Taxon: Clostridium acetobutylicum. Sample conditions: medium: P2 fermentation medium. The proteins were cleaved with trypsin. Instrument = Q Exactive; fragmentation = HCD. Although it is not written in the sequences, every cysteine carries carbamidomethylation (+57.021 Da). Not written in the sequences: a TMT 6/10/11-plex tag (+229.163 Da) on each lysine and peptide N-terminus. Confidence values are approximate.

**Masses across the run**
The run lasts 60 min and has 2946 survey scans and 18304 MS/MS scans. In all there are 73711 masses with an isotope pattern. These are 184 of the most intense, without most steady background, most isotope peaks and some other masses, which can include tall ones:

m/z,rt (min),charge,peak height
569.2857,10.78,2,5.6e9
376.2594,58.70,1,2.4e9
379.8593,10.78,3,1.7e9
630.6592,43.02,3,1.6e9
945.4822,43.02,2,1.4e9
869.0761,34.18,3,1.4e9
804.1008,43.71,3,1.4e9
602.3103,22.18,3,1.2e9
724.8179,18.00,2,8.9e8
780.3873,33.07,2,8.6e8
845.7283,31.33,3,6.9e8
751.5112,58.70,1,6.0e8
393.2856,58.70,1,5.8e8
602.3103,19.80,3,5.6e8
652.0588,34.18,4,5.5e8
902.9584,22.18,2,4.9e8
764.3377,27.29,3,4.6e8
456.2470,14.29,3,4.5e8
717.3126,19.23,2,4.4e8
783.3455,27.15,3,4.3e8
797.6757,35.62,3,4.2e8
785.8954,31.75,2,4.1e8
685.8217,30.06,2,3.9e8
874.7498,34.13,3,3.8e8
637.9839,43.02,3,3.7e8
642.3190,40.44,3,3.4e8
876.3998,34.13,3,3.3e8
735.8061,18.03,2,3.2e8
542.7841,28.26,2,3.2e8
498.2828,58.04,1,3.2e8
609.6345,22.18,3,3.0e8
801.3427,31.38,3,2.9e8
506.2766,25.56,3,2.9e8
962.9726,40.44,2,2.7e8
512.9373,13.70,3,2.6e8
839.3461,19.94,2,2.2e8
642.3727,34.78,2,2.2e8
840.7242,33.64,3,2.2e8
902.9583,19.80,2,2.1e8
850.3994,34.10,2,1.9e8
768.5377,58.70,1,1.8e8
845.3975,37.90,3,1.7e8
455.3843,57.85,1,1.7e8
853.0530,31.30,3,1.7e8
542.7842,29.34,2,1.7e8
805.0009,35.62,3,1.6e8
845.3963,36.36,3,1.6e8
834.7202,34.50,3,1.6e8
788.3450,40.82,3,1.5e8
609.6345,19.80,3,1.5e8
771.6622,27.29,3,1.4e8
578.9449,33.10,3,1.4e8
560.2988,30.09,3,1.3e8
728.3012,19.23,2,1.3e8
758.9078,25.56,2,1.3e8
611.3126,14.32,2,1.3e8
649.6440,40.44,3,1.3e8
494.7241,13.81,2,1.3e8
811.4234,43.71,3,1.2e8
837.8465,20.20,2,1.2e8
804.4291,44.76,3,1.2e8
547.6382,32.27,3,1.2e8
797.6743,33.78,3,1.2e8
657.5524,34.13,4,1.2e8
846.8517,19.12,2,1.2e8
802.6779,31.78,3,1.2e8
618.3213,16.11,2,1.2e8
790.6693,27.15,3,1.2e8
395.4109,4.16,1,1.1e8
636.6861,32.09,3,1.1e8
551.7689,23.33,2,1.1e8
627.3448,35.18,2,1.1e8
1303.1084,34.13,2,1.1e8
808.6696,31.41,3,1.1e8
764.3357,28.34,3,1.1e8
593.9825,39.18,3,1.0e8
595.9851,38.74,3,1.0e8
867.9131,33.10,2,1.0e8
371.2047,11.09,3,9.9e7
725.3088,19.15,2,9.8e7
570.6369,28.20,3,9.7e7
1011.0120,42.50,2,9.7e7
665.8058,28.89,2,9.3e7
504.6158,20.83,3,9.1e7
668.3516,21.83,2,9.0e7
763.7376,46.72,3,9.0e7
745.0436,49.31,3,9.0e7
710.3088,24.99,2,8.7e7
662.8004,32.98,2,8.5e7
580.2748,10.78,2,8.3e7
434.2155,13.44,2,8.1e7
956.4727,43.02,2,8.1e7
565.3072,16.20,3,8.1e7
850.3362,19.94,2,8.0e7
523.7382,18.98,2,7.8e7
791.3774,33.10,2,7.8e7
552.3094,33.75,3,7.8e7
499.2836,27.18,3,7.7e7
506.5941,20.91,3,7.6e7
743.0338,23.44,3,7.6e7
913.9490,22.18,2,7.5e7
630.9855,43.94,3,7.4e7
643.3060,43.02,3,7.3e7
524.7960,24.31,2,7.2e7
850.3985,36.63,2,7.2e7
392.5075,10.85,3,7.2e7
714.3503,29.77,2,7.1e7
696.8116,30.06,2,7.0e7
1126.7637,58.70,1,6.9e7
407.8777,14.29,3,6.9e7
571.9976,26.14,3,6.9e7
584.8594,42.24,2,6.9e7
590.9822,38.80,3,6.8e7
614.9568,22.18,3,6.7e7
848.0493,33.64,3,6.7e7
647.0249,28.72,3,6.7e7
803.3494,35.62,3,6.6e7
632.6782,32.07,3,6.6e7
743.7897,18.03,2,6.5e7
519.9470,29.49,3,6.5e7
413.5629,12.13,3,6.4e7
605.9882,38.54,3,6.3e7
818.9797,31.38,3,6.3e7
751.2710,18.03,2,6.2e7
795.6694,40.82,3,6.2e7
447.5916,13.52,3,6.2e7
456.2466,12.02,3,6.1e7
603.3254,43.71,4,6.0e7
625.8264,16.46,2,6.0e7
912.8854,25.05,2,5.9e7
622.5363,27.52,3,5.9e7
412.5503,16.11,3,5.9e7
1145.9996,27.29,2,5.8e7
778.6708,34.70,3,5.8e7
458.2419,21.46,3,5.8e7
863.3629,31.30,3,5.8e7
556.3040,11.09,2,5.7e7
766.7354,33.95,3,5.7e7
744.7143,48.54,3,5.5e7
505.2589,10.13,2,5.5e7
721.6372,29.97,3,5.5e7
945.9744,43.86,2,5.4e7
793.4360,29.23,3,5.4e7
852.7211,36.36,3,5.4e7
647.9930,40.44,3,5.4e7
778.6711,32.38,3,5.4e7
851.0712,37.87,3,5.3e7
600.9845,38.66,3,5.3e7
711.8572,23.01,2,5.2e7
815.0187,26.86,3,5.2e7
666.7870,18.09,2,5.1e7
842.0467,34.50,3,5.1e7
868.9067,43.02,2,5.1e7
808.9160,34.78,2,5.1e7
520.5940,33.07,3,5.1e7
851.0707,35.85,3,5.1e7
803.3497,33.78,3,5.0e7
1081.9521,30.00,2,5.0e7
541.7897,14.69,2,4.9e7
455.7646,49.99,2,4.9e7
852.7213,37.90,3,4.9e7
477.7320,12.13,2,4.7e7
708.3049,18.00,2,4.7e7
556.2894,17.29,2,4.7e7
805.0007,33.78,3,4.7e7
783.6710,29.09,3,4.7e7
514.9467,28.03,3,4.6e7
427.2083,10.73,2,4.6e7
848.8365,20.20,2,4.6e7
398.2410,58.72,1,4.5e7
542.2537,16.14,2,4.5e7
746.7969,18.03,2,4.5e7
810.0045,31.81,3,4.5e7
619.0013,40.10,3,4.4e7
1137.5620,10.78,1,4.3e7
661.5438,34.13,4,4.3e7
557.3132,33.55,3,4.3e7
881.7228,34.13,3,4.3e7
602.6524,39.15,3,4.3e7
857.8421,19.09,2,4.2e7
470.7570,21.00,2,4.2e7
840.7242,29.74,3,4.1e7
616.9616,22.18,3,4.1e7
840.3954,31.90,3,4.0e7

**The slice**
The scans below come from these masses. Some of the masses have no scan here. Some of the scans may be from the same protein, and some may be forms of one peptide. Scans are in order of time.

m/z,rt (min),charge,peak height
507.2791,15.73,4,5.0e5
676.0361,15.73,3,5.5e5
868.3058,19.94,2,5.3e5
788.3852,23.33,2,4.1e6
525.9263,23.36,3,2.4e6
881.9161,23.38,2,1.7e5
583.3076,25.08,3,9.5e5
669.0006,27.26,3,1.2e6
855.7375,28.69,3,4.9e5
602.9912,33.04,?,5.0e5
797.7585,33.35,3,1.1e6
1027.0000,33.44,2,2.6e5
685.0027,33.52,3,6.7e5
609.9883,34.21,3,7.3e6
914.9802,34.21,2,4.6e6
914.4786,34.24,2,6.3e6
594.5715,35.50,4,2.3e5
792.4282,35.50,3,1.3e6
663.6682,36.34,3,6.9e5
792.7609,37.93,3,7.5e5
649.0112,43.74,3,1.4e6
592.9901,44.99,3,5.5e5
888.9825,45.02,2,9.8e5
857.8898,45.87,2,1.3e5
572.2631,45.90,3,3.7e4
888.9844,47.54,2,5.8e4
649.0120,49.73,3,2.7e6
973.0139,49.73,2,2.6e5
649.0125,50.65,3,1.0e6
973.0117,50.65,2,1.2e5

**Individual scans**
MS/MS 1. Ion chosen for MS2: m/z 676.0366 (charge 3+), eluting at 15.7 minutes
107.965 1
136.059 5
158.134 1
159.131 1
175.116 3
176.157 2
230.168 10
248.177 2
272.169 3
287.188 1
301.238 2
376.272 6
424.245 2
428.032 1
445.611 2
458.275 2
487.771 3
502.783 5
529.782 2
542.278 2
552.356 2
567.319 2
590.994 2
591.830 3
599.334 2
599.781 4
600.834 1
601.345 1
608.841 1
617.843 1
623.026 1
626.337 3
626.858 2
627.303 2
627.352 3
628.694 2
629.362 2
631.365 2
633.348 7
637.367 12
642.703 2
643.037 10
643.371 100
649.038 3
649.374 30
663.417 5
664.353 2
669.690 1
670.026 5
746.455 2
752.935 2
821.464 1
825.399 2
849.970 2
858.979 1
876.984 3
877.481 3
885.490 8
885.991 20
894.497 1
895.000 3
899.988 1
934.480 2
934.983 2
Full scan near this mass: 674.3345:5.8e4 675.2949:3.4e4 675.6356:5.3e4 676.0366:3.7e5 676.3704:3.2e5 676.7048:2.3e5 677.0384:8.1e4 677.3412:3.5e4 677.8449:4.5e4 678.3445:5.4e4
Suggested sequence: GHGNTEKT(+79.97)TSVK
Conf.: 98%
Other possibilities: none close
Source protein: Small ribosomal subunit protein uS19 (rpsS, Q97EI2)
Identified fragments:
230.17  cleaved tag
287.19  b1
376.27  y1
424.25  b2
552.36  y6-H3PO4 2+
591.83  b7 2+
601.35  y6 2+
633.35  b8-H3PO4 2+
643.37  prec-H3PO4 3+
663.42  y4
670.03  prec-H2O 3+
746.46  y5-H3PO4
752.94  y10-H3PO4 2+
821.46  y11-H3PO4 2+
825.40  b6

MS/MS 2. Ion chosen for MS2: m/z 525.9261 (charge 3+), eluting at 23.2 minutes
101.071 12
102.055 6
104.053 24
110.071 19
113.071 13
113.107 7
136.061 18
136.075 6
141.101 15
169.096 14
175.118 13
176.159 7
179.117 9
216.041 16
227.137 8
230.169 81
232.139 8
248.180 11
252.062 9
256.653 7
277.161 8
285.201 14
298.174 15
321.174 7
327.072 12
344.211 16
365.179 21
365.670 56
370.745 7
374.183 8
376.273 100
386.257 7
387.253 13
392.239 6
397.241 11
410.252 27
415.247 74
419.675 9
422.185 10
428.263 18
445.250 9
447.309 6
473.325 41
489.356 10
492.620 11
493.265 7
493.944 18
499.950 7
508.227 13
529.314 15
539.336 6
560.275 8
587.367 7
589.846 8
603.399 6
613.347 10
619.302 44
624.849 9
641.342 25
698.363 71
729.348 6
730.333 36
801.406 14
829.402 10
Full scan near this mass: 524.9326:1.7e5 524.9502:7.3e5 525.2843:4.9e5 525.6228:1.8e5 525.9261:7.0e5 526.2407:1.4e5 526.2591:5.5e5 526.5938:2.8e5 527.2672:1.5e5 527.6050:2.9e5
Suggested sequence: NAPEGMQY(+79.97)K
Conf.: 99%
Other possibilities: none close
Source protein: Pyruvate:ferredoxin oxidoreductase (CA_C2229, Q97GY6)
Identified fragments:
101.07  immonium Q
102.06  immonium E
104.05  immonium M
136.08  immonium Y
141.10  internal AP-CO
169.10  internal AP
216.04  immonium Y(ph)
230.17  cleaved tag
344.21  b1
365.67  y3-NH3 2+
374.18  y3 2+
376.27  y1
387.25  a2
397.24  b2-H2O
415.25  b2
493.27  prec-H3PO4 3+
613.35  a4
619.30  y2
641.34  b4
698.36  b5
729.35  y3-H2O
730.33  y3-NH3
801.41  a6
829.40  b6

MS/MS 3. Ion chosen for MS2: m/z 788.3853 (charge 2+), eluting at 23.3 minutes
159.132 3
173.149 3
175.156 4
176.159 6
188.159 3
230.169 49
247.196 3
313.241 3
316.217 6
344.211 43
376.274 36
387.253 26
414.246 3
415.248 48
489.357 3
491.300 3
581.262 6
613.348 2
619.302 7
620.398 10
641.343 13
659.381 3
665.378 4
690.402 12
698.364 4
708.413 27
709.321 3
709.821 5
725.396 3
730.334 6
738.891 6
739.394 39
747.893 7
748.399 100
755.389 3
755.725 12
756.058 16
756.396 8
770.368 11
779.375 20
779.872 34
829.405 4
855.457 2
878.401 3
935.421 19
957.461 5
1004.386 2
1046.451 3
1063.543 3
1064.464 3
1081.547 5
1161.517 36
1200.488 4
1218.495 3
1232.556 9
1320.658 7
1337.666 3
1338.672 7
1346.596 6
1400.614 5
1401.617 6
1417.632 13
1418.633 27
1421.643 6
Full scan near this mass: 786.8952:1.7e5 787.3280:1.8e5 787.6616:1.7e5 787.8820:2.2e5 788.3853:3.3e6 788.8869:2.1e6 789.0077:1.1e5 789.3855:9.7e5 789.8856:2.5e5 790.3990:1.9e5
Same neutral mass as scan 2, at another charge and at about the same time. Recurring here: that scan's b1, b2, b4, b5, b6, y1 and y2.
Suggested sequence: NAPEGMQY(+79.97)K
Conf.: 99%
Other possibilities: none close
Source protein: Pyruvate:ferredoxin oxidoreductase (CA_C2229, Q97GY6)
Identified fragments:
230.17  cleaved tag
316.22  a1
344.21  b1
376.27  y1
387.25  a2
415.25  b2
581.26  y7 2+
613.35  a4
619.30  y2
641.34  b4
698.36  b5
730.33  y3-NH3
739.39  prec-H3PO4 2+
779.38  prec-H2O 2+
779.87  prec-NH3 2+
829.41  b6
878.40  y4
935.42  y5
957.46  b7
1046.45  y6-H2O
1064.46  y6
1161.52  y7
1200.49  b8
1232.56  y8

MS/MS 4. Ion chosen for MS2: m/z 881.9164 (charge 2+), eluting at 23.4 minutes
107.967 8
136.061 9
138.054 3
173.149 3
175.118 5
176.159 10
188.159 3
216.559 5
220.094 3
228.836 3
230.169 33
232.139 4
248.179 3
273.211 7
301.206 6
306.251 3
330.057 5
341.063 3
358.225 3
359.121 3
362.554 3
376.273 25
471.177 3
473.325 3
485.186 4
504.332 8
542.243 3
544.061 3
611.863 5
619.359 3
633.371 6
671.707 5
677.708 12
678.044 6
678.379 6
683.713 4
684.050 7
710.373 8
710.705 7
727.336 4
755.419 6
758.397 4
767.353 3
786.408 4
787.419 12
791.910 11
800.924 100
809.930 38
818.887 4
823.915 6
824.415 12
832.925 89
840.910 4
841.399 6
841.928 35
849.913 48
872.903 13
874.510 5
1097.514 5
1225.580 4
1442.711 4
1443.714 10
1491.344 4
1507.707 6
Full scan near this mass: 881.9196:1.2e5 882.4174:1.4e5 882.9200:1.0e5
Suggested sequence: AGM(+15.99)GCS(+79.97)QLEQK
Conf.: 40%
Other possibilities: none close
Source protein: Pyruvate:ferredoxin oxidoreductase (CA_C2229, Q97GY6), if the peptide is right
Identified fragments:
230.17  cleaved tag
273.21  a1
301.21  b1
358.23  b2
376.27  y1
504.33  y2
633.37  y3
832.93  prec-H3PO4 2+
849.91  prec-CH4SO 2+
872.90  prec-H2O 2+
874.51  y5

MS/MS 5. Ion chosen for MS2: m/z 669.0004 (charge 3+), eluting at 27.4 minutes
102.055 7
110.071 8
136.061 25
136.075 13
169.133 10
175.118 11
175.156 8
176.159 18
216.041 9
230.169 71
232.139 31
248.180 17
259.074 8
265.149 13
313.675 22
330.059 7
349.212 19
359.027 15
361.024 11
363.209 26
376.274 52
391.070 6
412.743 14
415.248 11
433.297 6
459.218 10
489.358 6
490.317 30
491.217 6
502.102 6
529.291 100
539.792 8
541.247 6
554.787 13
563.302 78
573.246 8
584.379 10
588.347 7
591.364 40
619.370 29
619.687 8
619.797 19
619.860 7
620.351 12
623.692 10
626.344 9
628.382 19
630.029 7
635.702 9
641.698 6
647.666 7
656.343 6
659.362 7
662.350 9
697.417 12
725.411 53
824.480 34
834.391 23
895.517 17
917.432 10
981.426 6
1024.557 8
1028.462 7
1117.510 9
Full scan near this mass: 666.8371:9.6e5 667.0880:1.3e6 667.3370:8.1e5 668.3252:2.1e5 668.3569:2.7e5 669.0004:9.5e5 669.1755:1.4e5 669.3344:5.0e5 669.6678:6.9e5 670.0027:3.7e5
Suggested sequence: NANPVVAEM(+15.99)Y(+79.97)TNK
Conf.: 99%
Other possibilities: none close
Source protein: Pyruvate:ferredoxin oxidoreductase (CA_C2229, Q97GY6)
Identified fragments:
102.06  immonium E
136.08  immonium Y
216.04  immonium Y(ph)
230.17  cleaved tag
376.27  y1
415.25  b2
459.22  y5-CH4SO 2+
490.32  y2
491.22  y5 2+
529.29  b3
591.36  y3
626.34  b4
647.67  prec-CH4SO 3+
697.42  a5
725.41  b5
824.48  b6
834.39  y4
895.52  b7
917.43  y5-CH4SO
981.43  y5
1024.56  b8
1117.51  y7-CH4SO

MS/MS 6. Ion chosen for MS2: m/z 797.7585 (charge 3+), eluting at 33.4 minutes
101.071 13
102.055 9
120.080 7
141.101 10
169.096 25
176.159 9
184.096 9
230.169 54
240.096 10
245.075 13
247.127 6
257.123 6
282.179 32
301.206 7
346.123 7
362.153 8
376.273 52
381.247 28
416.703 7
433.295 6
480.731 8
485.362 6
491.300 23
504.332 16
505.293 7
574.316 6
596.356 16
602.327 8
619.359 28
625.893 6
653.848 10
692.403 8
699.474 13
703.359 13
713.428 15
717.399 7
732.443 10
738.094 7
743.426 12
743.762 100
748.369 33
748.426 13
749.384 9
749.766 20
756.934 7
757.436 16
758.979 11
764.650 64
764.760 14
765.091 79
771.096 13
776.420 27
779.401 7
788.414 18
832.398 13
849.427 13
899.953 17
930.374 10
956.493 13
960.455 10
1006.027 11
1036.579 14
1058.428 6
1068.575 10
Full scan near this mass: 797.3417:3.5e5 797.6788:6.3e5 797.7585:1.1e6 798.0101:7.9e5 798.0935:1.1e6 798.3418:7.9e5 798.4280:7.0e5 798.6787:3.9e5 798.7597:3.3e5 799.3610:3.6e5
Suggested sequence: ALVM(+15.99)KPAES(+79.97)QYDAGK
Conf.: 75%
Other possibilities: ALVM(+15.99)KPAESQY(+79.97)DAGK 10%
Source protein: Pyruvate:ferredoxin oxidoreductase (CA_C2229, Q97GY6)
Identified fragments (first sequence):
101.07  immonium Q
102.06  immonium E
230.17  cleaved tag
301.21  b1
376.27  y1
433.30  y2
485.36  a3
504.33  y3
602.33  y4-NH3
619.36  y4
692.40  b9-H3PO4 2+
765.09  prec-H3PO4 3+
776.42  prec-CH4SO 3+

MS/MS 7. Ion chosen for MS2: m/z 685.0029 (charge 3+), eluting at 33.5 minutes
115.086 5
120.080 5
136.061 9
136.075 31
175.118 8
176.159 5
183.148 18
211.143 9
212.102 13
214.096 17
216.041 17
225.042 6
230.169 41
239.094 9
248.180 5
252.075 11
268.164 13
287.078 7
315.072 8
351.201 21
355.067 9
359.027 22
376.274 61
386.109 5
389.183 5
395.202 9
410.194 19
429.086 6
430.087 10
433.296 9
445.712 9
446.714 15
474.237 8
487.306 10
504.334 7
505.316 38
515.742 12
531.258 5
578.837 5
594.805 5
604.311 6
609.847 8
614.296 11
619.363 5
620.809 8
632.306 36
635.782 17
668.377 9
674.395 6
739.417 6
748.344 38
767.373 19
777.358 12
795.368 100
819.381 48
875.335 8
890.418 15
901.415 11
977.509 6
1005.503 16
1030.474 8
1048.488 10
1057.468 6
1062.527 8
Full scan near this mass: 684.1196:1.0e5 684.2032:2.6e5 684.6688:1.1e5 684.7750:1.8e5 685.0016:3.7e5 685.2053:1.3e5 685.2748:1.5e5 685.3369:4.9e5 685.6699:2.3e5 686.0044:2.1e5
Suggested sequence: EDGTYPLGTAAY(+79.97)EK
Conf.: 99%
Other possibilities: none close
Source protein: Pyruvate:ferredoxin oxidoreductase (CA_C2229, Q97GY6)
Identified fragments:
136.08  immonium Y
183.15  internal PL-CO
211.14  internal PL
216.04  immonium Y(ph)
230.17  cleaved tag
268.16  internal PLG
287.08  internal AY(+79.97)-CO
315.07  internal AY(+79.97)
376.27  y1
386.11  internal AAY(+79.97)
410.19  y4 2+
445.71  y5 2+
474.24  b2
487.31  y2-H2O
505.32  y2
515.74  y7-H2O 2+
531.26  b3
604.31  a4
614.30  b4-H2O
620.81  y9-H2O 2+
632.31  b4
748.34  y3
767.37  a5
777.36  b5-H2O
795.37  b5
819.38  y4
890.42  y5
977.51  a7
1005.50  b7
1030.47  y7-H2O
1048.49  y7
1062.53  b8

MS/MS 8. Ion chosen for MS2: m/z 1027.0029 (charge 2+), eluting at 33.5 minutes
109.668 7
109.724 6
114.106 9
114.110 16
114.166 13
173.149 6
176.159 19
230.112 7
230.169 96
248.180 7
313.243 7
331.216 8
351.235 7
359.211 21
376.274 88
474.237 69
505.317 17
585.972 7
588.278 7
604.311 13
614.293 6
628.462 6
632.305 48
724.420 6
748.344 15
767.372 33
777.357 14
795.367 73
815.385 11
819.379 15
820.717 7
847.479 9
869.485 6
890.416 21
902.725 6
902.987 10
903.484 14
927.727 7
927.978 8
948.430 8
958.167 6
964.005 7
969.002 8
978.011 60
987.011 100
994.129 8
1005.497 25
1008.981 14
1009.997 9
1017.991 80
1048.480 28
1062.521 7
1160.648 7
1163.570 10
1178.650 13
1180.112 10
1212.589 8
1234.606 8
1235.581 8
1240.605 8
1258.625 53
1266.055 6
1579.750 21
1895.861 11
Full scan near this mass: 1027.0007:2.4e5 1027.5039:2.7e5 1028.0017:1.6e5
Same neutral mass as scan 7, in a different charge state and at about the same time. The peaks in common include scan 7's b7, b8, y1, y2, y3, y4, y5 and y7.
Suggested sequence: EDGTYPLGTAAY(+79.97)EK
Conf.: 99%
Other possibilities: none close
Source protein: Pyruvate:ferredoxin oxidoreductase (CA_C2229, Q97GY6)
Identified fragments:
230.11  internal GTA
230.17  cleaved tag
331.22  a1
359.21  b1
376.27  y1
474.24  b2
505.32  y2
604.31  a4
614.29  b4-H2O
632.31  b4
748.34  y3
767.37  a5
777.36  b5-H2O
795.37  b5
819.38  y4
890.42  y5
978.01  prec-H3PO4 2+
1005.50  b7
1017.99  prec-H2O 2+
1048.48  y7
1062.52  b8
1163.57  b9
1234.61  b10
1240.61  y9-H2O
1258.63  y9
1579.75  y12

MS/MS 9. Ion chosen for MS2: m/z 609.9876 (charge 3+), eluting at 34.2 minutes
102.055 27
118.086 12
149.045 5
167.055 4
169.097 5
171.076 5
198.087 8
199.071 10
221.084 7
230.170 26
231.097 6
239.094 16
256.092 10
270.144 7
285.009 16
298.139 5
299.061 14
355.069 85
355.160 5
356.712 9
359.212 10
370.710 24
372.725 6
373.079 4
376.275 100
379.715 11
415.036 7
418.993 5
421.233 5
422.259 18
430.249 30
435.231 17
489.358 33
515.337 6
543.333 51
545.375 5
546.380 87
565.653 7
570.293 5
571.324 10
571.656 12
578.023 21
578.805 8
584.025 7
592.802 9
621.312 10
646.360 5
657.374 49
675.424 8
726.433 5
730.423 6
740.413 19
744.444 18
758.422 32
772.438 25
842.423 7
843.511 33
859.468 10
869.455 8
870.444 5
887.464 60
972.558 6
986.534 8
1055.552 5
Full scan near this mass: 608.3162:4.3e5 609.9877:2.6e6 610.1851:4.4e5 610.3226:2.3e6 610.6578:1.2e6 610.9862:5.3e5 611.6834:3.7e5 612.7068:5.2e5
Suggested sequence: EAINTEVS(+79.97)EGLK
Conf.: 99%
Other possibilities: none close
Source protein: Pyruvate:ferredoxin oxidoreductase (CA_C2229, Q97GY6)
Identified fragments:
102.06  immonium E
230.17  cleaved tag
231.10  internal TE
359.21  b1
372.73  y5-H3PO4 2+
376.28  y1
422.26  y6-H3PO4 2+
430.25  b2
489.36  y2
515.34  a3
543.33  b3
546.38  y3
657.37  b4
675.42  y4
730.42  a5
740.41  b5-H2O
744.44  y5-H3PO4
758.42  b5
842.42  y5
843.51  y6-H3PO4
859.47  a6
869.46  b6-H2O
870.44  b6-NH3
887.46  b6
972.56  y7-H3PO4
986.53  b7
1055.55  b8-H3PO4

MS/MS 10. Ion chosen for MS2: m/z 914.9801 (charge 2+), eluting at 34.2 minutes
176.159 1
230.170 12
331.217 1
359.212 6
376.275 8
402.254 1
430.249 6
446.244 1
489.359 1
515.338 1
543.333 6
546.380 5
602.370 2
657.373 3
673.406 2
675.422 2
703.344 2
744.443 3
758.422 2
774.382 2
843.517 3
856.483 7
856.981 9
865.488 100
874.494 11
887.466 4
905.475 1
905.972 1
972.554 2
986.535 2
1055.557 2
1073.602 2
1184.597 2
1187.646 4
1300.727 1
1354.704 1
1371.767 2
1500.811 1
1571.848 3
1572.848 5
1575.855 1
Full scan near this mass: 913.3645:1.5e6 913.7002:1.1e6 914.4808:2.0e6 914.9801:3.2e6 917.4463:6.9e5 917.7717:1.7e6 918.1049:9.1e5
Suggested sequence: EAINTEVS(+79.97)EGLK at M+1
Conf.: 99%
Other possibilities: none close
Source protein: Pyruvate:ferredoxin oxidoreductase (CA_C2229, Q97GY6)
Identified fragments:
230.17  cleaved tag
331.22  a1
359.21  b1
376.28  y1
402.25  a2
430.25  b2
489.36  y2
515.34  a3
543.33  b3
546.38  y3
657.37  b4
675.42  y4
744.44  y5-H3PO4
758.42  b5
843.52  y6-H3PO4
865.49  prec-H3PO4 2+
887.47  b6
905.48  prec-H2O 2+
905.97  prec-NH3 2+
972.55  y7-H3PO4
986.54  b7
1055.56  b8-H3PO4
1073.60  y8-H3PO4
1184.60  b9-H3PO4
1187.65  y9-H3PO4
1300.73  y10-H3PO4
1354.70  b11-H3PO4
1371.77  y11-H3PO4

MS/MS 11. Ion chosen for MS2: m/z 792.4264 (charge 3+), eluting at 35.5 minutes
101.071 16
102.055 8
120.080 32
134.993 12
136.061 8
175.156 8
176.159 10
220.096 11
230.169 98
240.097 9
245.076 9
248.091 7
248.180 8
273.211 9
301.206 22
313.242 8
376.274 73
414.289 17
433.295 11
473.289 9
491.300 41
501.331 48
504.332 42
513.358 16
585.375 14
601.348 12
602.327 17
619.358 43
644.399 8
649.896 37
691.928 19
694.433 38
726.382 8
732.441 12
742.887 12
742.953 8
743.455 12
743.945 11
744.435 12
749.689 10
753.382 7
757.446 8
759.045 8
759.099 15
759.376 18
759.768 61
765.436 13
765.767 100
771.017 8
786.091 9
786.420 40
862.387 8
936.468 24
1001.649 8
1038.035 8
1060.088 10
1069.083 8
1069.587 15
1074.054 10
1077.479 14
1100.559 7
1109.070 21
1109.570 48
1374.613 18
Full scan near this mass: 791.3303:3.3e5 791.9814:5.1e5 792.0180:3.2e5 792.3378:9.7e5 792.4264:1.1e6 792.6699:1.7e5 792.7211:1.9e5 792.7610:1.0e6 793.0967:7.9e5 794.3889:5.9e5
Suggested sequence: ALVMKPAESQY(+79.97)DAGK
Conf.: 99%
Other possibilities: none close
Source protein: Pyruvate:ferredoxin oxidoreductase (CA_C2229, Q97GY6)
Identified fragments:
101.07  immonium Q
102.06  immonium E
230.17  cleaved tag
273.21  a1
301.21  b1
376.27  y1
414.29  b2
433.30  y2
501.33  b5 2+
504.33  y3
513.36  b3
585.38  b7 2+
601.35  y4-H2O
602.33  y4-NH3
619.36  y4
644.40  b4
649.90  b8 2+
757.45  b10 2+
759.77  prec-H3PO4 3+
786.42  prec-H2O 3+
862.39  y5
936.47  b12 2+
1001.65  b5
1038.04  y14 2+
1077.48  y7
1374.61  y10

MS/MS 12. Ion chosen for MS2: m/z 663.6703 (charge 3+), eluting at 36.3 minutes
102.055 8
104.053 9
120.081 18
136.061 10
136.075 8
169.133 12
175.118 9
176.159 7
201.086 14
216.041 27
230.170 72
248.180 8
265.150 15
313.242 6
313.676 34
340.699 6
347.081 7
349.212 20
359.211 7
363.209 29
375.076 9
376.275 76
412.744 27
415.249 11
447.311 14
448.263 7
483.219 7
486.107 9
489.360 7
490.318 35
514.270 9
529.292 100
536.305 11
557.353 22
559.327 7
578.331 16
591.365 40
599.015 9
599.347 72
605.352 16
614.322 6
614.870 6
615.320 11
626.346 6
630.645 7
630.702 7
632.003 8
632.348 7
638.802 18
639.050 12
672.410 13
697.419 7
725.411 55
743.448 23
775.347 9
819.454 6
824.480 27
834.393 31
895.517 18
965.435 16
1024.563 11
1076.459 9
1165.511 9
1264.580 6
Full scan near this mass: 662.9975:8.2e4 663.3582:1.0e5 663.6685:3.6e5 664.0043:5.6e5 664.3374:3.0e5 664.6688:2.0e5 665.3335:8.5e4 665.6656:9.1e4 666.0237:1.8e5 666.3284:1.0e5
Relative to scan 5, the neutral mass is about 15.99 Da lighter. Shared peaks include that scan's b5, b6, b7, b8, y1, y2, y3 and y4. Shifted by that mass, divided by the ion's charge: that scan's y5 to 965.44, y5 2+ to 483.22.
Suggested sequence: NANPVVAEMY(+79.97)TNK
Conf.: 99%
Other possibilities: none close
Source protein: Pyruvate:ferredoxin oxidoreductase (CA_C2229, Q97GY6)
Identified fragments:
102.06  immonium E
104.05  immonium M
136.08  immonium Y
201.09  internal AE
216.04  immonium Y(ph)
230.17  cleaved tag
347.08  internal MY(+79.97)-CO
375.08  internal MY(+79.97)
376.28  y1
415.25  b2
483.22  y5 2+
490.32  y2
529.29  b3
591.37  y3
626.35  b4
697.42  a5
725.41  b5
824.48  b6
834.39  y4
895.52  b7
965.44  y5
1024.56  b8
1076.46  y6-H2O
1165.51  y7
1264.58  y8

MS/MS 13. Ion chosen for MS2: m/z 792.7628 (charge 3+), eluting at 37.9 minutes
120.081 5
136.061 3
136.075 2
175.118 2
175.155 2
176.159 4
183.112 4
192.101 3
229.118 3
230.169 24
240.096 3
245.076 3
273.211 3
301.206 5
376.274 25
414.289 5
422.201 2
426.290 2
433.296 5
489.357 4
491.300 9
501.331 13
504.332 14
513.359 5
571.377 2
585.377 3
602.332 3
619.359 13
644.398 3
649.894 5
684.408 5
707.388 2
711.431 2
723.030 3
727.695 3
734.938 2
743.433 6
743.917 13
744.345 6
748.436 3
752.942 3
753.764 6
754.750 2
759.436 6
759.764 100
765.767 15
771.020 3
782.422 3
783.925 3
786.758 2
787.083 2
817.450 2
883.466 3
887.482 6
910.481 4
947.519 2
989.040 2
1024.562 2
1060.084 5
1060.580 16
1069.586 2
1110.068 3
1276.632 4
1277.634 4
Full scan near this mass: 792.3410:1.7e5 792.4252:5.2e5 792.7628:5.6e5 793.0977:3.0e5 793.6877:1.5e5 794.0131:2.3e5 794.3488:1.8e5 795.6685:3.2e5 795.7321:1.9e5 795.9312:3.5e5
Suggested sequence: ALVMKPAES(+79.97)QYDAGK at M+1
Conf.: 99%
Other possibilities: none close
Source protein: Pyruvate:ferredoxin oxidoreductase (CA_C2229, Q97GY6)
Identified fragments:
136.08  immonium Y
230.17  cleaved tag
273.21  a1
301.21  b1
376.27  y1
414.29  b2
433.30  y2
501.33  b5 2+
504.33  y3
513.36  b3
585.38  b7 2+
602.33  y4-NH3
619.36  y4
644.40  b4
649.89  b8 2+
684.41  b9-H3PO4 2+
748.44  b10-H3PO4 2+
759.76  prec-H3PO4 3+
782.42  y5
817.45  y11-H3PO4 2+
887.48  b12-H3PO4 2+
910.48  y6
989.04  y14-H3PO4 2+
1276.63  y10-H3PO4
1277.63  y10-H3PO4 iso1

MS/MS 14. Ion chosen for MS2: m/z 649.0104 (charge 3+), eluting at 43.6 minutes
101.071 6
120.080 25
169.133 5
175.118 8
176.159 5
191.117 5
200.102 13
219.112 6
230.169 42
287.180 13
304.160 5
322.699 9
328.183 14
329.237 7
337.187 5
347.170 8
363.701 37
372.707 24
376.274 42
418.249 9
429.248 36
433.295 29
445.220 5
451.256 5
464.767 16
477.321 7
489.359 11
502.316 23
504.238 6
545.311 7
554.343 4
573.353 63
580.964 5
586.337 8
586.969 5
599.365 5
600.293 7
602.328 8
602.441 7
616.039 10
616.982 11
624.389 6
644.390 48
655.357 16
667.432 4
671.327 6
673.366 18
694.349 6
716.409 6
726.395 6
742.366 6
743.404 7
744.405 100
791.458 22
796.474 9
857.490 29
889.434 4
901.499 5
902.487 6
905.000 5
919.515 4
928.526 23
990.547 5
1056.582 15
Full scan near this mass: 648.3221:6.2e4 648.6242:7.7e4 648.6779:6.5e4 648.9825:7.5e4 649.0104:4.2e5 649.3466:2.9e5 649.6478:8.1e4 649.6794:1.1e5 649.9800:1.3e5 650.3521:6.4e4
Suggested sequence: STPASAIAQFAAS(+79.97)GK
Conf.: 99%
Other possibilities: none close
Source protein: Pyruvate:ferredoxin oxidoreductase (CA_C2229, Q97GY6)
Identified fragments:
101.07  immonium Q
120.08  immonium F
191.12  internal FA-CO
200.10  internal AQ
219.11  internal FA
230.17  cleaved tag
287.18  y4-H3PO4 2+
322.70  y5-H3PO4 2+
347.17  internal AQF
376.27  y1
418.25  b2
433.30  y2
445.22  y6 2+
502.32  y3-H3PO4
573.35  y4-H3PO4
586.34  b4
600.29  y3
644.39  y5-H3PO4
655.36  b5-H2O
671.33  y4
673.37  b5
716.41  a6
726.40  b6-H2O
742.37  y5
744.41  b6
791.46  y6-H3PO4
857.49  b7
889.43  y6
919.52  y7-H3PO4
928.53  b8
990.55  y8-H3PO4
1056.58  b9

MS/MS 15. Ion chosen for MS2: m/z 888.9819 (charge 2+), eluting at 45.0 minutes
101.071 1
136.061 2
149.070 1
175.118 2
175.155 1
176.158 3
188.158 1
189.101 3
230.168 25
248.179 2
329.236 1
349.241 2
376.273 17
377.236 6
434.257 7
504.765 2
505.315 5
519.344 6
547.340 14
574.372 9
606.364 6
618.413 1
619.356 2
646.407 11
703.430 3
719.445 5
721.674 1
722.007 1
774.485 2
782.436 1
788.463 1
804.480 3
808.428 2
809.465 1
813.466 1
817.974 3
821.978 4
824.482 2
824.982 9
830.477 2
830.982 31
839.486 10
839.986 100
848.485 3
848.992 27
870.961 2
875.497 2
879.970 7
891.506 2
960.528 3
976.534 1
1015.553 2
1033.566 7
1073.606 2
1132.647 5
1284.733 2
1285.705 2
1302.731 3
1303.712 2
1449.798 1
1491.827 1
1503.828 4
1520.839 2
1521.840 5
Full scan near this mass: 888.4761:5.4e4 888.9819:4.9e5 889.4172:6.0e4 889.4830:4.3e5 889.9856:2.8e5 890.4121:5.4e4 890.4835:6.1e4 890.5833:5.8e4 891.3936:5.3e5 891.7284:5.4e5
Suggested sequence: FGIVGTSS(+79.97)ITEK
Conf.: 98%
Other possibilities: none close
Source protein: Predicted dehydrogenase, YULF B.subtilis ortholog (CA_C1231, Q97JP2)
Identified fragments:
230.17  cleaved tag
349.24  a1
376.27  y1
377.24  b1
434.26  b2
505.32  y2
519.34  a3
547.34  b3
606.36  y3
618.41  a4
646.41  b4
703.43  b5
719.45  y4
788.46  y5-H3PO4
804.48  b6
839.99  prec-H3PO4 2+
875.50  y6-H3PO4
879.97  prec-H2O 2+
891.51  b7
960.53  b8-H3PO4
1033.57  y8-H3PO4
1073.61  b9-H3PO4
1302.73  y11-H3PO4

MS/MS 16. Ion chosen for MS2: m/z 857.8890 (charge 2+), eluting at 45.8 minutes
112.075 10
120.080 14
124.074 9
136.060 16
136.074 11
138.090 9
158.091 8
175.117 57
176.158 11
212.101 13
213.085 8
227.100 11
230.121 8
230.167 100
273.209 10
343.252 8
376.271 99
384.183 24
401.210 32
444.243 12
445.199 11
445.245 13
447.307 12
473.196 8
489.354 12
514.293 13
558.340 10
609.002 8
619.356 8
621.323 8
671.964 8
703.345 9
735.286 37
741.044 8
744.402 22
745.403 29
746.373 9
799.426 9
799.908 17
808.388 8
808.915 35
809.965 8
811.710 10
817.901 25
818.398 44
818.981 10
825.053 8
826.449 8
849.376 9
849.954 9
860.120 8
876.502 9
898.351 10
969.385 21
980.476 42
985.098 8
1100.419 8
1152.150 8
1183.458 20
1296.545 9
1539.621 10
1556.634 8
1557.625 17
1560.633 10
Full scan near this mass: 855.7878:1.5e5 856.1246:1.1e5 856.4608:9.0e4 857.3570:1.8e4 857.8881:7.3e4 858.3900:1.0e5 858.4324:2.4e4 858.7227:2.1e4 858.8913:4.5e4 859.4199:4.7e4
Suggested sequence: Y(+79.97)FDYAMTLPER
Conf.: 99%
Other possibilities: none close
Source protein: Pyruvate:ferredoxin oxidoreductase (CA_C2229, Q97GY6)
Identified fragments:
120.08  immonium F
136.07  immonium Y
158.09  y1-NH3
175.12  y1
230.17  cleaved tag
384.18  y3-NH3
401.21  y3
445.20  a1
473.20  b1
514.29  y4
735.29  b3
746.37  y6
849.38  prec-NH3 2+
898.35  b4
969.39  b5
980.48  y8
1100.42  b6
1183.46  b7-H2O
1296.55  b8-H2O

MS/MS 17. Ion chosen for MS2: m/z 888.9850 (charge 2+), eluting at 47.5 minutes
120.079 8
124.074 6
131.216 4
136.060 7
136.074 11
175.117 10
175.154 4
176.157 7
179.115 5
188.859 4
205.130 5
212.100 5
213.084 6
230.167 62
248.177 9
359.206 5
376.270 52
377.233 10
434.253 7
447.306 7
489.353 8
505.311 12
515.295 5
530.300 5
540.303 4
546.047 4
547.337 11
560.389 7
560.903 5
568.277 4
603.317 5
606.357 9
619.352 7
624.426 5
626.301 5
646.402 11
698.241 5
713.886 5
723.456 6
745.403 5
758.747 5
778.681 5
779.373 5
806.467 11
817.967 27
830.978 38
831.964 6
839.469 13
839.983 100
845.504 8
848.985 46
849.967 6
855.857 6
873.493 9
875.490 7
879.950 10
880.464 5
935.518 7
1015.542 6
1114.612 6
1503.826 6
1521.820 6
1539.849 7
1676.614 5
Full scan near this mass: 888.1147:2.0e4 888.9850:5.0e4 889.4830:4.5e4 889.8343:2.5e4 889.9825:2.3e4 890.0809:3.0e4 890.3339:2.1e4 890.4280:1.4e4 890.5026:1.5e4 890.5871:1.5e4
Same precursor as scan 15, but 3 min later. A modification may sit on another residue here, which would move the fragments between the two sites. Shared peaks include scan 15's b1, b2, b3, b4, y1, y2 and y3.
Suggested sequence: FGIVGTS(+79.97)SITEK
Conf.: 75%
Other possibilities: FGIVGT(+79.97)SSITEK 20%
Source protein: Predicted dehydrogenase, YULF B.subtilis ortholog (CA_C1231, Q97JP2)
Identified fragments (first sequence):
120.08  immonium F
230.17  cleaved tag
376.27  y1
377.23  b1
434.25  b2
505.31  y2
547.34  b3
606.36  y3
646.40  b4
806.47  y5
839.98  prec-H3PO4 2+
873.49  b7-H3PO4
875.49  y6-H3PO4

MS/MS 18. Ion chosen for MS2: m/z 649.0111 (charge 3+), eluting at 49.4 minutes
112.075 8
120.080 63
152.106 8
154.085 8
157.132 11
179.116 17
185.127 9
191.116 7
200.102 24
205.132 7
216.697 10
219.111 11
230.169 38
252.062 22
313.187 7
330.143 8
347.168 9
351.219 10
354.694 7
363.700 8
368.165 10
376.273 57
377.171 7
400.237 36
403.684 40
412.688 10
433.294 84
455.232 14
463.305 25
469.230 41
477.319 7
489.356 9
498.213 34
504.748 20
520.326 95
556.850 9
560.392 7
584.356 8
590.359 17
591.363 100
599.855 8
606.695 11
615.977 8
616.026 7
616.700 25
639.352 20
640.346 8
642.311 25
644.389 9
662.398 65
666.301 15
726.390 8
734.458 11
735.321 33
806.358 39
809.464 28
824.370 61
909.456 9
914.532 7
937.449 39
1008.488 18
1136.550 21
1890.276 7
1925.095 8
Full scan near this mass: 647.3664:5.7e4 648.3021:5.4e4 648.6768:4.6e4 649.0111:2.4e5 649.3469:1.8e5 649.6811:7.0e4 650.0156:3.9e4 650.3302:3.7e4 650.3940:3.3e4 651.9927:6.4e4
Suggested sequence: ST(+79.97)PASAIAQFAASGK
Conf.: 75%
Other possibilities: S(+79.97)TPASAIAQFAASGK 25%
Source protein: Pyruvate:ferredoxin oxidoreductase (CA_C2229, Q97GY6)
Identified fragments (first sequence):
120.08  immonium F
157.13  internal AI-CO
185.13  internal AI
191.12  internal FA-CO
200.10  internal AQ
219.11  internal FA
230.17  cleaved tag
313.19  internal IAQ
347.17  internal AQF
376.27  y1
400.24  b2-H3PO4
433.29  y2
498.21  b2
520.33  y3
591.36  y4
644.39  y5-H2O
662.40  y5
666.30  b4
726.39  b6-H3PO4
735.32  b5-H2O
806.36  b6-H2O
809.46  y6
824.37  b6
909.46  a7
937.45  b7
1008.49  b8
1136.55  b9

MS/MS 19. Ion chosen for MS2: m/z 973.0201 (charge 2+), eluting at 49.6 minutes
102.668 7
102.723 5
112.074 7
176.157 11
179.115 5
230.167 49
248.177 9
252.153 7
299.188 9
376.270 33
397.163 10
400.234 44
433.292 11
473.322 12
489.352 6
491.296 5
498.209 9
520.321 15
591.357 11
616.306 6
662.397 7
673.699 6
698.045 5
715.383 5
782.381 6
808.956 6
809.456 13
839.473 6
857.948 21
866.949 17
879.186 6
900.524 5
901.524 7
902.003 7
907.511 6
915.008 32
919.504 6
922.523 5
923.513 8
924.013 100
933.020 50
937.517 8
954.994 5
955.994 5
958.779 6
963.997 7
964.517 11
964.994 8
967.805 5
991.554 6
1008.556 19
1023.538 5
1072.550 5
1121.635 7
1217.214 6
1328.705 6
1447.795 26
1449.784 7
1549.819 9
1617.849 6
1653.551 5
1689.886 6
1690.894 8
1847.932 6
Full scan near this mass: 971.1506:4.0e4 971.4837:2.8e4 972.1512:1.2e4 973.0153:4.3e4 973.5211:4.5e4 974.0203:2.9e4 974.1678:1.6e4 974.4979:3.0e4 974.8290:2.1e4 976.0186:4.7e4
Suggested sequence: S(+79.97)TPASAIAQFAASGK
Conf.: 85%
Other possibilities: none close
Source protein: Pyruvate:ferredoxin oxidoreductase (CA_C2229, Q97GY6)
Identified fragments:
230.17  cleaved tag
376.27  y1
397.16  b1
400.23  b2-H3PO4
433.29  y2
498.21  b2
520.32  y3
591.36  y4
662.40  y5
809.46  y6
839.47  b7-H3PO4
919.50  y7-H2O
924.01  prec-H3PO4 2+
937.52  y7
964.00  prec-H2O 2+
1008.56  y8
1121.64  y9
1447.80  y13

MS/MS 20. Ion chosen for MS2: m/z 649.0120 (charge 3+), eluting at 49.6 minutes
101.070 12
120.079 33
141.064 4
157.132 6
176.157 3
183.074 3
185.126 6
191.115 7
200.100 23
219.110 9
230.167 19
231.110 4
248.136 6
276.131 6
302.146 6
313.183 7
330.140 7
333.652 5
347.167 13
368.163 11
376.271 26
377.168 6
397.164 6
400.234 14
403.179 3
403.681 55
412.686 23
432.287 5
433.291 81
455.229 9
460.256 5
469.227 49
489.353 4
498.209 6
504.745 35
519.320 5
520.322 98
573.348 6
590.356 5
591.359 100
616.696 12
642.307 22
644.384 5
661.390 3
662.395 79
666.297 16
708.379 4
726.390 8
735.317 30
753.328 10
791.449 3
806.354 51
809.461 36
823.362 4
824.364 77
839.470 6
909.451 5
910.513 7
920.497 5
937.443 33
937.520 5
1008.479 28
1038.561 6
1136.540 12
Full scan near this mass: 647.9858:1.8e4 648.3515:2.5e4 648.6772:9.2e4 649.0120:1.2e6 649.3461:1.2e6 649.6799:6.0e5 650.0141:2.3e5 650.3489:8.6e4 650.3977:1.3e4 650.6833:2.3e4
The same neutral mass as scan 19, at another charge and at about the same time. The peaks in common include that scan's b2, y1, y2, y3, y4, y5, y6 and y7.
Suggested sequence: S(+79.97)TPASAIAQFAASGK
Conf.: 80%
Other possibilities: ST(+79.97)PASAIAQFAASGK 15%
Source protein: Pyruvate:ferredoxin oxidoreductase (CA_C2229, Q97GY6)
Identified fragments (first sequence):
101.07  immonium Q
120.08  immonium F
157.13  internal AI-CO
185.13  internal AI
191.12  internal FA-CO
200.10  internal AQ
219.11  internal FA
230.17  cleaved tag
248.14  internal QF-CO
276.13  internal QF
313.18  internal IAQ
347.17  internal AQF
376.27  y1
397.16  b1
400.23  b2-H3PO4
433.29  y2
460.26  y7-H2O 2+
498.21  b2
520.32  y3
573.35  y4-H2O
591.36  y4
644.38  y5-H2O
662.40  y5
666.30  b4
726.39  b6-H3PO4
735.32  b5-H2O
753.33  b5
791.45  y6-H2O
806.35  b6-H2O
809.46  y6
824.36  b6
839.47  b7-H3PO4
909.45  a7
910.51  b8-H3PO4
920.50  y7-NH3
937.44  b7
937.52  y7
1008.48  b8
1038.56  b9-H3PO4
1136.54  b9

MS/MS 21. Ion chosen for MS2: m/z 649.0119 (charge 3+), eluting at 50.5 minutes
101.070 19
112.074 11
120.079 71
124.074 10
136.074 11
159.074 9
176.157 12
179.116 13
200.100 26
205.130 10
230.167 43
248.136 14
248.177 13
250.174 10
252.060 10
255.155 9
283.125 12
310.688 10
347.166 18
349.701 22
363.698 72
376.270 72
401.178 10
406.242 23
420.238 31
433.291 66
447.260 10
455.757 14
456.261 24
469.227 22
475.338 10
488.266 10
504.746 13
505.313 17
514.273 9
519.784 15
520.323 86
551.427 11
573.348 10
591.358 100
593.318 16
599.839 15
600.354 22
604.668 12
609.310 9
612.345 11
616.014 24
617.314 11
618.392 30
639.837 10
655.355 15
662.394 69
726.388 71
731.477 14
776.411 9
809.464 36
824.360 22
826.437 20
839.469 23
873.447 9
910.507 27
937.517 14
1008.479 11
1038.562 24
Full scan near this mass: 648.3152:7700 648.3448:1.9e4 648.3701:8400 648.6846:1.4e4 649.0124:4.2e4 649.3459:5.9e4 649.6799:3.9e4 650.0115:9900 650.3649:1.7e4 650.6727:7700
Suggested sequence: S(+79.97)TPASAIAQFAASGK
Conf.: 50%
Other possibilities: ST(+79.97)PASAIAQFAASGK 30%; STPAS(+79.97)AIAQFAASGK 20%
Source protein: Pyruvate:ferredoxin oxidoreductase (CA_C2229, Q97GY6)
Identified fragments (first sequence):
101.07  immonium Q
120.08  immonium F
159.07  internal AS
200.10  internal AQ
230.17  cleaved tag
347.17  internal AQF
376.27  y1
433.29  y2
520.32  y3
573.35  y4-H2O
591.36  y4
655.36  b5-H3PO4
662.39  y5
726.39  b6-H3PO4
809.46  y6
824.36  b6
839.47  b7-H3PO4
910.51  b8-H3PO4
937.52  y7
1008.48  b8
1038.56  b9-H3PO4

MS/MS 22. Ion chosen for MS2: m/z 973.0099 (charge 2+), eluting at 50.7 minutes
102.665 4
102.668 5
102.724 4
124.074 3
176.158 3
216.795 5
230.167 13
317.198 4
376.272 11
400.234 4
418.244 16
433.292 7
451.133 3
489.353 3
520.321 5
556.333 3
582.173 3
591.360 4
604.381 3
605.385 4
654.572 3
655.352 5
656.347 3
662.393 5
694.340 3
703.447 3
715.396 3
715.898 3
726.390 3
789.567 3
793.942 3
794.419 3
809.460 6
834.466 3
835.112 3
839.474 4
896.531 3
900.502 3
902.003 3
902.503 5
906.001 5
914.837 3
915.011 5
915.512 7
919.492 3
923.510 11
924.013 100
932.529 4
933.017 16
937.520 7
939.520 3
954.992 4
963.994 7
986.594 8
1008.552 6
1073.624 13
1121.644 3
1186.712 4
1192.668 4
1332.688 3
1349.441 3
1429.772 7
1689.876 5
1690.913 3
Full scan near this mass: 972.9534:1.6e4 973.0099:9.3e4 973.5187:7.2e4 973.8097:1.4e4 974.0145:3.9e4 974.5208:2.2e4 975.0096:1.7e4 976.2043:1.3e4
Same neutral mass as scan 14, at another charge, but 7 min later. A modification may sit on another residue here, which would move the fragments between the two sites. Recurring here: that scan's b2, y1 and y2.
Suggested sequence: STPAS(+79.97)AIAQFAASGK
Conf.: 99%
Other possibilities: none close
Source protein: Pyruvate:ferredoxin oxidoreductase (CA_C2229, Q97GY6)
Identified fragments:
230.17  cleaved tag
317.20  b1
376.27  y1
400.23  b2-H2O
418.24  b2
433.29  y2
520.32  y3
591.36  y4
655.35  b5-H3PO4
662.39  y5
715.40  y13-H3PO4 2+
715.90  y13-H3PO4 2+ iso1
726.39  b6-H3PO4
809.46  y6
839.47  b7-H3PO4
924.01  prec-H3PO4 2+
937.52  y7
963.99  prec-H2O 2+
1008.55  y8
1121.64  y9
1192.67  y10
1429.77  y13-H3PO4

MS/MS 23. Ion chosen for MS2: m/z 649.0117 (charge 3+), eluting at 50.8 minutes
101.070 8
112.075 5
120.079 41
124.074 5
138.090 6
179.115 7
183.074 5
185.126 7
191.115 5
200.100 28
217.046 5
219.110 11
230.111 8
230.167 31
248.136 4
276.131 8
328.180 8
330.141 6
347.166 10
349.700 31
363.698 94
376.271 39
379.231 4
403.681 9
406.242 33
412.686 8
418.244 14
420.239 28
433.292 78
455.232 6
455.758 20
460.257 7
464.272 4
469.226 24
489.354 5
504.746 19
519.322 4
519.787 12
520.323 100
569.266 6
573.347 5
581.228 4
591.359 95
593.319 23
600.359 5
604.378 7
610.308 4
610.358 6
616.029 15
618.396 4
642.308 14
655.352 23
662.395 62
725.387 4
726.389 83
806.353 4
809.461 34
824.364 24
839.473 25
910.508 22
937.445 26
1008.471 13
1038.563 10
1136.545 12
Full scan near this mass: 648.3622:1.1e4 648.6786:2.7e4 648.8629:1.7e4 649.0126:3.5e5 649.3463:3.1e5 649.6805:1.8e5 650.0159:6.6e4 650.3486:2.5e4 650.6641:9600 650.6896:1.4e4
The same precursor as scan 14, but 7 min later. A modification may sit on another residue here, which would move the fragments between the two sites. Shared peaks include that scan's b2, y1 and y2.
Suggested sequence: STPAS(+79.97)AIAQFAASGK
Conf.: 60%
Other possibilities: S(+79.97)TPASAIAQFAASGK 25%; ST(+79.97)PASAIAQFAASGK 10%
Source protein: Pyruvate:ferredoxin oxidoreductase (CA_C2229, Q97GY6)
Identified fragments (first sequence):
101.07  immonium Q
120.08  immonium F
185.13  internal AI
191.12  internal FA-CO
200.10  internal AQ
219.11  internal FA
230.11  internal AAS
230.17  cleaved tag
248.14  internal QF-CO
276.13  internal QF
347.17  internal AQF
376.27  y1
418.24  b2
433.29  y2
460.26  y7-H2O 2+
520.32  y3
573.35  y4-H2O
591.36  y4
655.35  b5-H3PO4
662.40  y5
726.39  b6-H3PO4
806.35  b6-H2O
809.46  y6
824.36  b6
839.47  b7-H3PO4
910.51  b8-H3PO4
937.45  b7
1038.56  b9-H3PO4
1136.55  b9

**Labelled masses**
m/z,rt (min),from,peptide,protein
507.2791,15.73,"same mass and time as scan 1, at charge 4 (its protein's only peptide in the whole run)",GHGNTEKT(+79.97)TSVK,rpsS (rests on one peptide)
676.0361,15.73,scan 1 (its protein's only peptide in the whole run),GHGNTEKT(+79.97)TSVK,rpsS (rests on one peptide)
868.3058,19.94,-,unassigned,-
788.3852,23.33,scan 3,NAPEGMQY(+79.97)K,Pyruvate:ferredoxin oxidoreductase (Q97GY6)
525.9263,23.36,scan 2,NAPEGMQY(+79.97)K,Pyruvate:ferredoxin oxidoreductase (Q97GY6)
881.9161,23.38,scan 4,AGM(+15.99)GCS(+79.97)QLEQK (only a guess),"Pyruvate:ferredoxin oxidoreductase (Q97GY6), if the peptide is right"
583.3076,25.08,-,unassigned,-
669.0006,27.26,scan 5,NANPVVAEM(+15.99)Y(+79.97)TNK,Pyruvate:ferredoxin oxidoreductase (Q97GY6)
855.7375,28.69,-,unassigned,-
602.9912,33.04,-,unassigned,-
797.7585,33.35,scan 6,ALVM(+15.99)KPAES(+79.97)QYDAGK (site uncertain),Pyruvate:ferredoxin oxidoreductase (Q97GY6)
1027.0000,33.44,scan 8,EDGTYPLGTAAY(+79.97)EK,Pyruvate:ferredoxin oxidoreductase (Q97GY6)
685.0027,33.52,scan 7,EDGTYPLGTAAY(+79.97)EK,Pyruvate:ferredoxin oxidoreductase (Q97GY6)
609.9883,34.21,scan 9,EAINTEVS(+79.97)EGLK,Pyruvate:ferredoxin oxidoreductase (Q97GY6)
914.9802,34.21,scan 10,EAINTEVS(+79.97)EGLK at M+1,Pyruvate:ferredoxin oxidoreductase (Q97GY6)
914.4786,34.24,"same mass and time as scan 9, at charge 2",EAINTEVS(+79.97)EGLK,Pyruvate:ferredoxin oxidoreductase (Q97GY6)
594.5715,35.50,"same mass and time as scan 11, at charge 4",ALVMKPAESQY(+79.97)DAGK,Pyruvate:ferredoxin oxidoreductase (Q97GY6)
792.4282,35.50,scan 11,ALVMKPAESQY(+79.97)DAGK,Pyruvate:ferredoxin oxidoreductase (Q97GY6)
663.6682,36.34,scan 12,NANPVVAEMY(+79.97)TNK,Pyruvate:ferredoxin oxidoreductase (Q97GY6)
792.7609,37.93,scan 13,ALVMKPAES(+79.97)QYDAGK at M+1,Pyruvate:ferredoxin oxidoreductase (Q97GY6)
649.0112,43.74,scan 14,STPASAIAQFAAS(+79.97)GK,Pyruvate:ferredoxin oxidoreductase (Q97GY6)
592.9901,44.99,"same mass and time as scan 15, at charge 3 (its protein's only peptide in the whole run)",FGIVGTSS(+79.97)ITEK,"Predicted dehydrogenase, YULF B.subtilis ortholog (Q97JP2) (rests on one peptide)"
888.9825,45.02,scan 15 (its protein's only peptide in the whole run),FGIVGTSS(+79.97)ITEK,"Predicted dehydrogenase, YULF B.subtilis ortholog (Q97JP2) (rests on one peptide)"
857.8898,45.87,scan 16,Y(+79.97)FDYAMTLPER,Pyruvate:ferredoxin oxidoreductase (Q97GY6)
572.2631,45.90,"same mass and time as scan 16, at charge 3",Y(+79.97)FDYAMTLPER,Pyruvate:ferredoxin oxidoreductase (Q97GY6)
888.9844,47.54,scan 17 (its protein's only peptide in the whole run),FGIVGTS(+79.97)SITEK (site uncertain),"Predicted dehydrogenase, YULF B.subtilis ortholog (Q97JP2) (rests on one peptide)"
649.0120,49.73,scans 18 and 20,S(+79.97)TPASAIAQFAASGK (site uncertain),Pyruvate:ferredoxin oxidoreductase (Q97GY6)
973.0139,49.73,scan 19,S(+79.97)TPASAIAQFAASGK,Pyruvate:ferredoxin oxidoreductase (Q97GY6)
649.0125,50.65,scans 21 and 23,STPAS(+79.97)AIAQFAASGK (site uncertain),Pyruvate:ferredoxin oxidoreductase (Q97GY6)
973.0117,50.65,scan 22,STPAS(+79.97)AIAQFAASGK,Pyruvate:ferredoxin oxidoreductase (Q97GY6)

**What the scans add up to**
- Scans 2, 3, 5, 6, 7, 8, 9, 10, 11, 12, 13, 14, 16, 18, 19, 20, 21, 22 and 23: 7 peptides of Pyruvate:ferredoxin oxidoreductase (CA_C2229, Q97GY6). These scans cover residues 661-674, 716-724, 762-787, 896-907, 939-951 and 1006-1020 of its 1171 residues. Scan 4 may belong here too.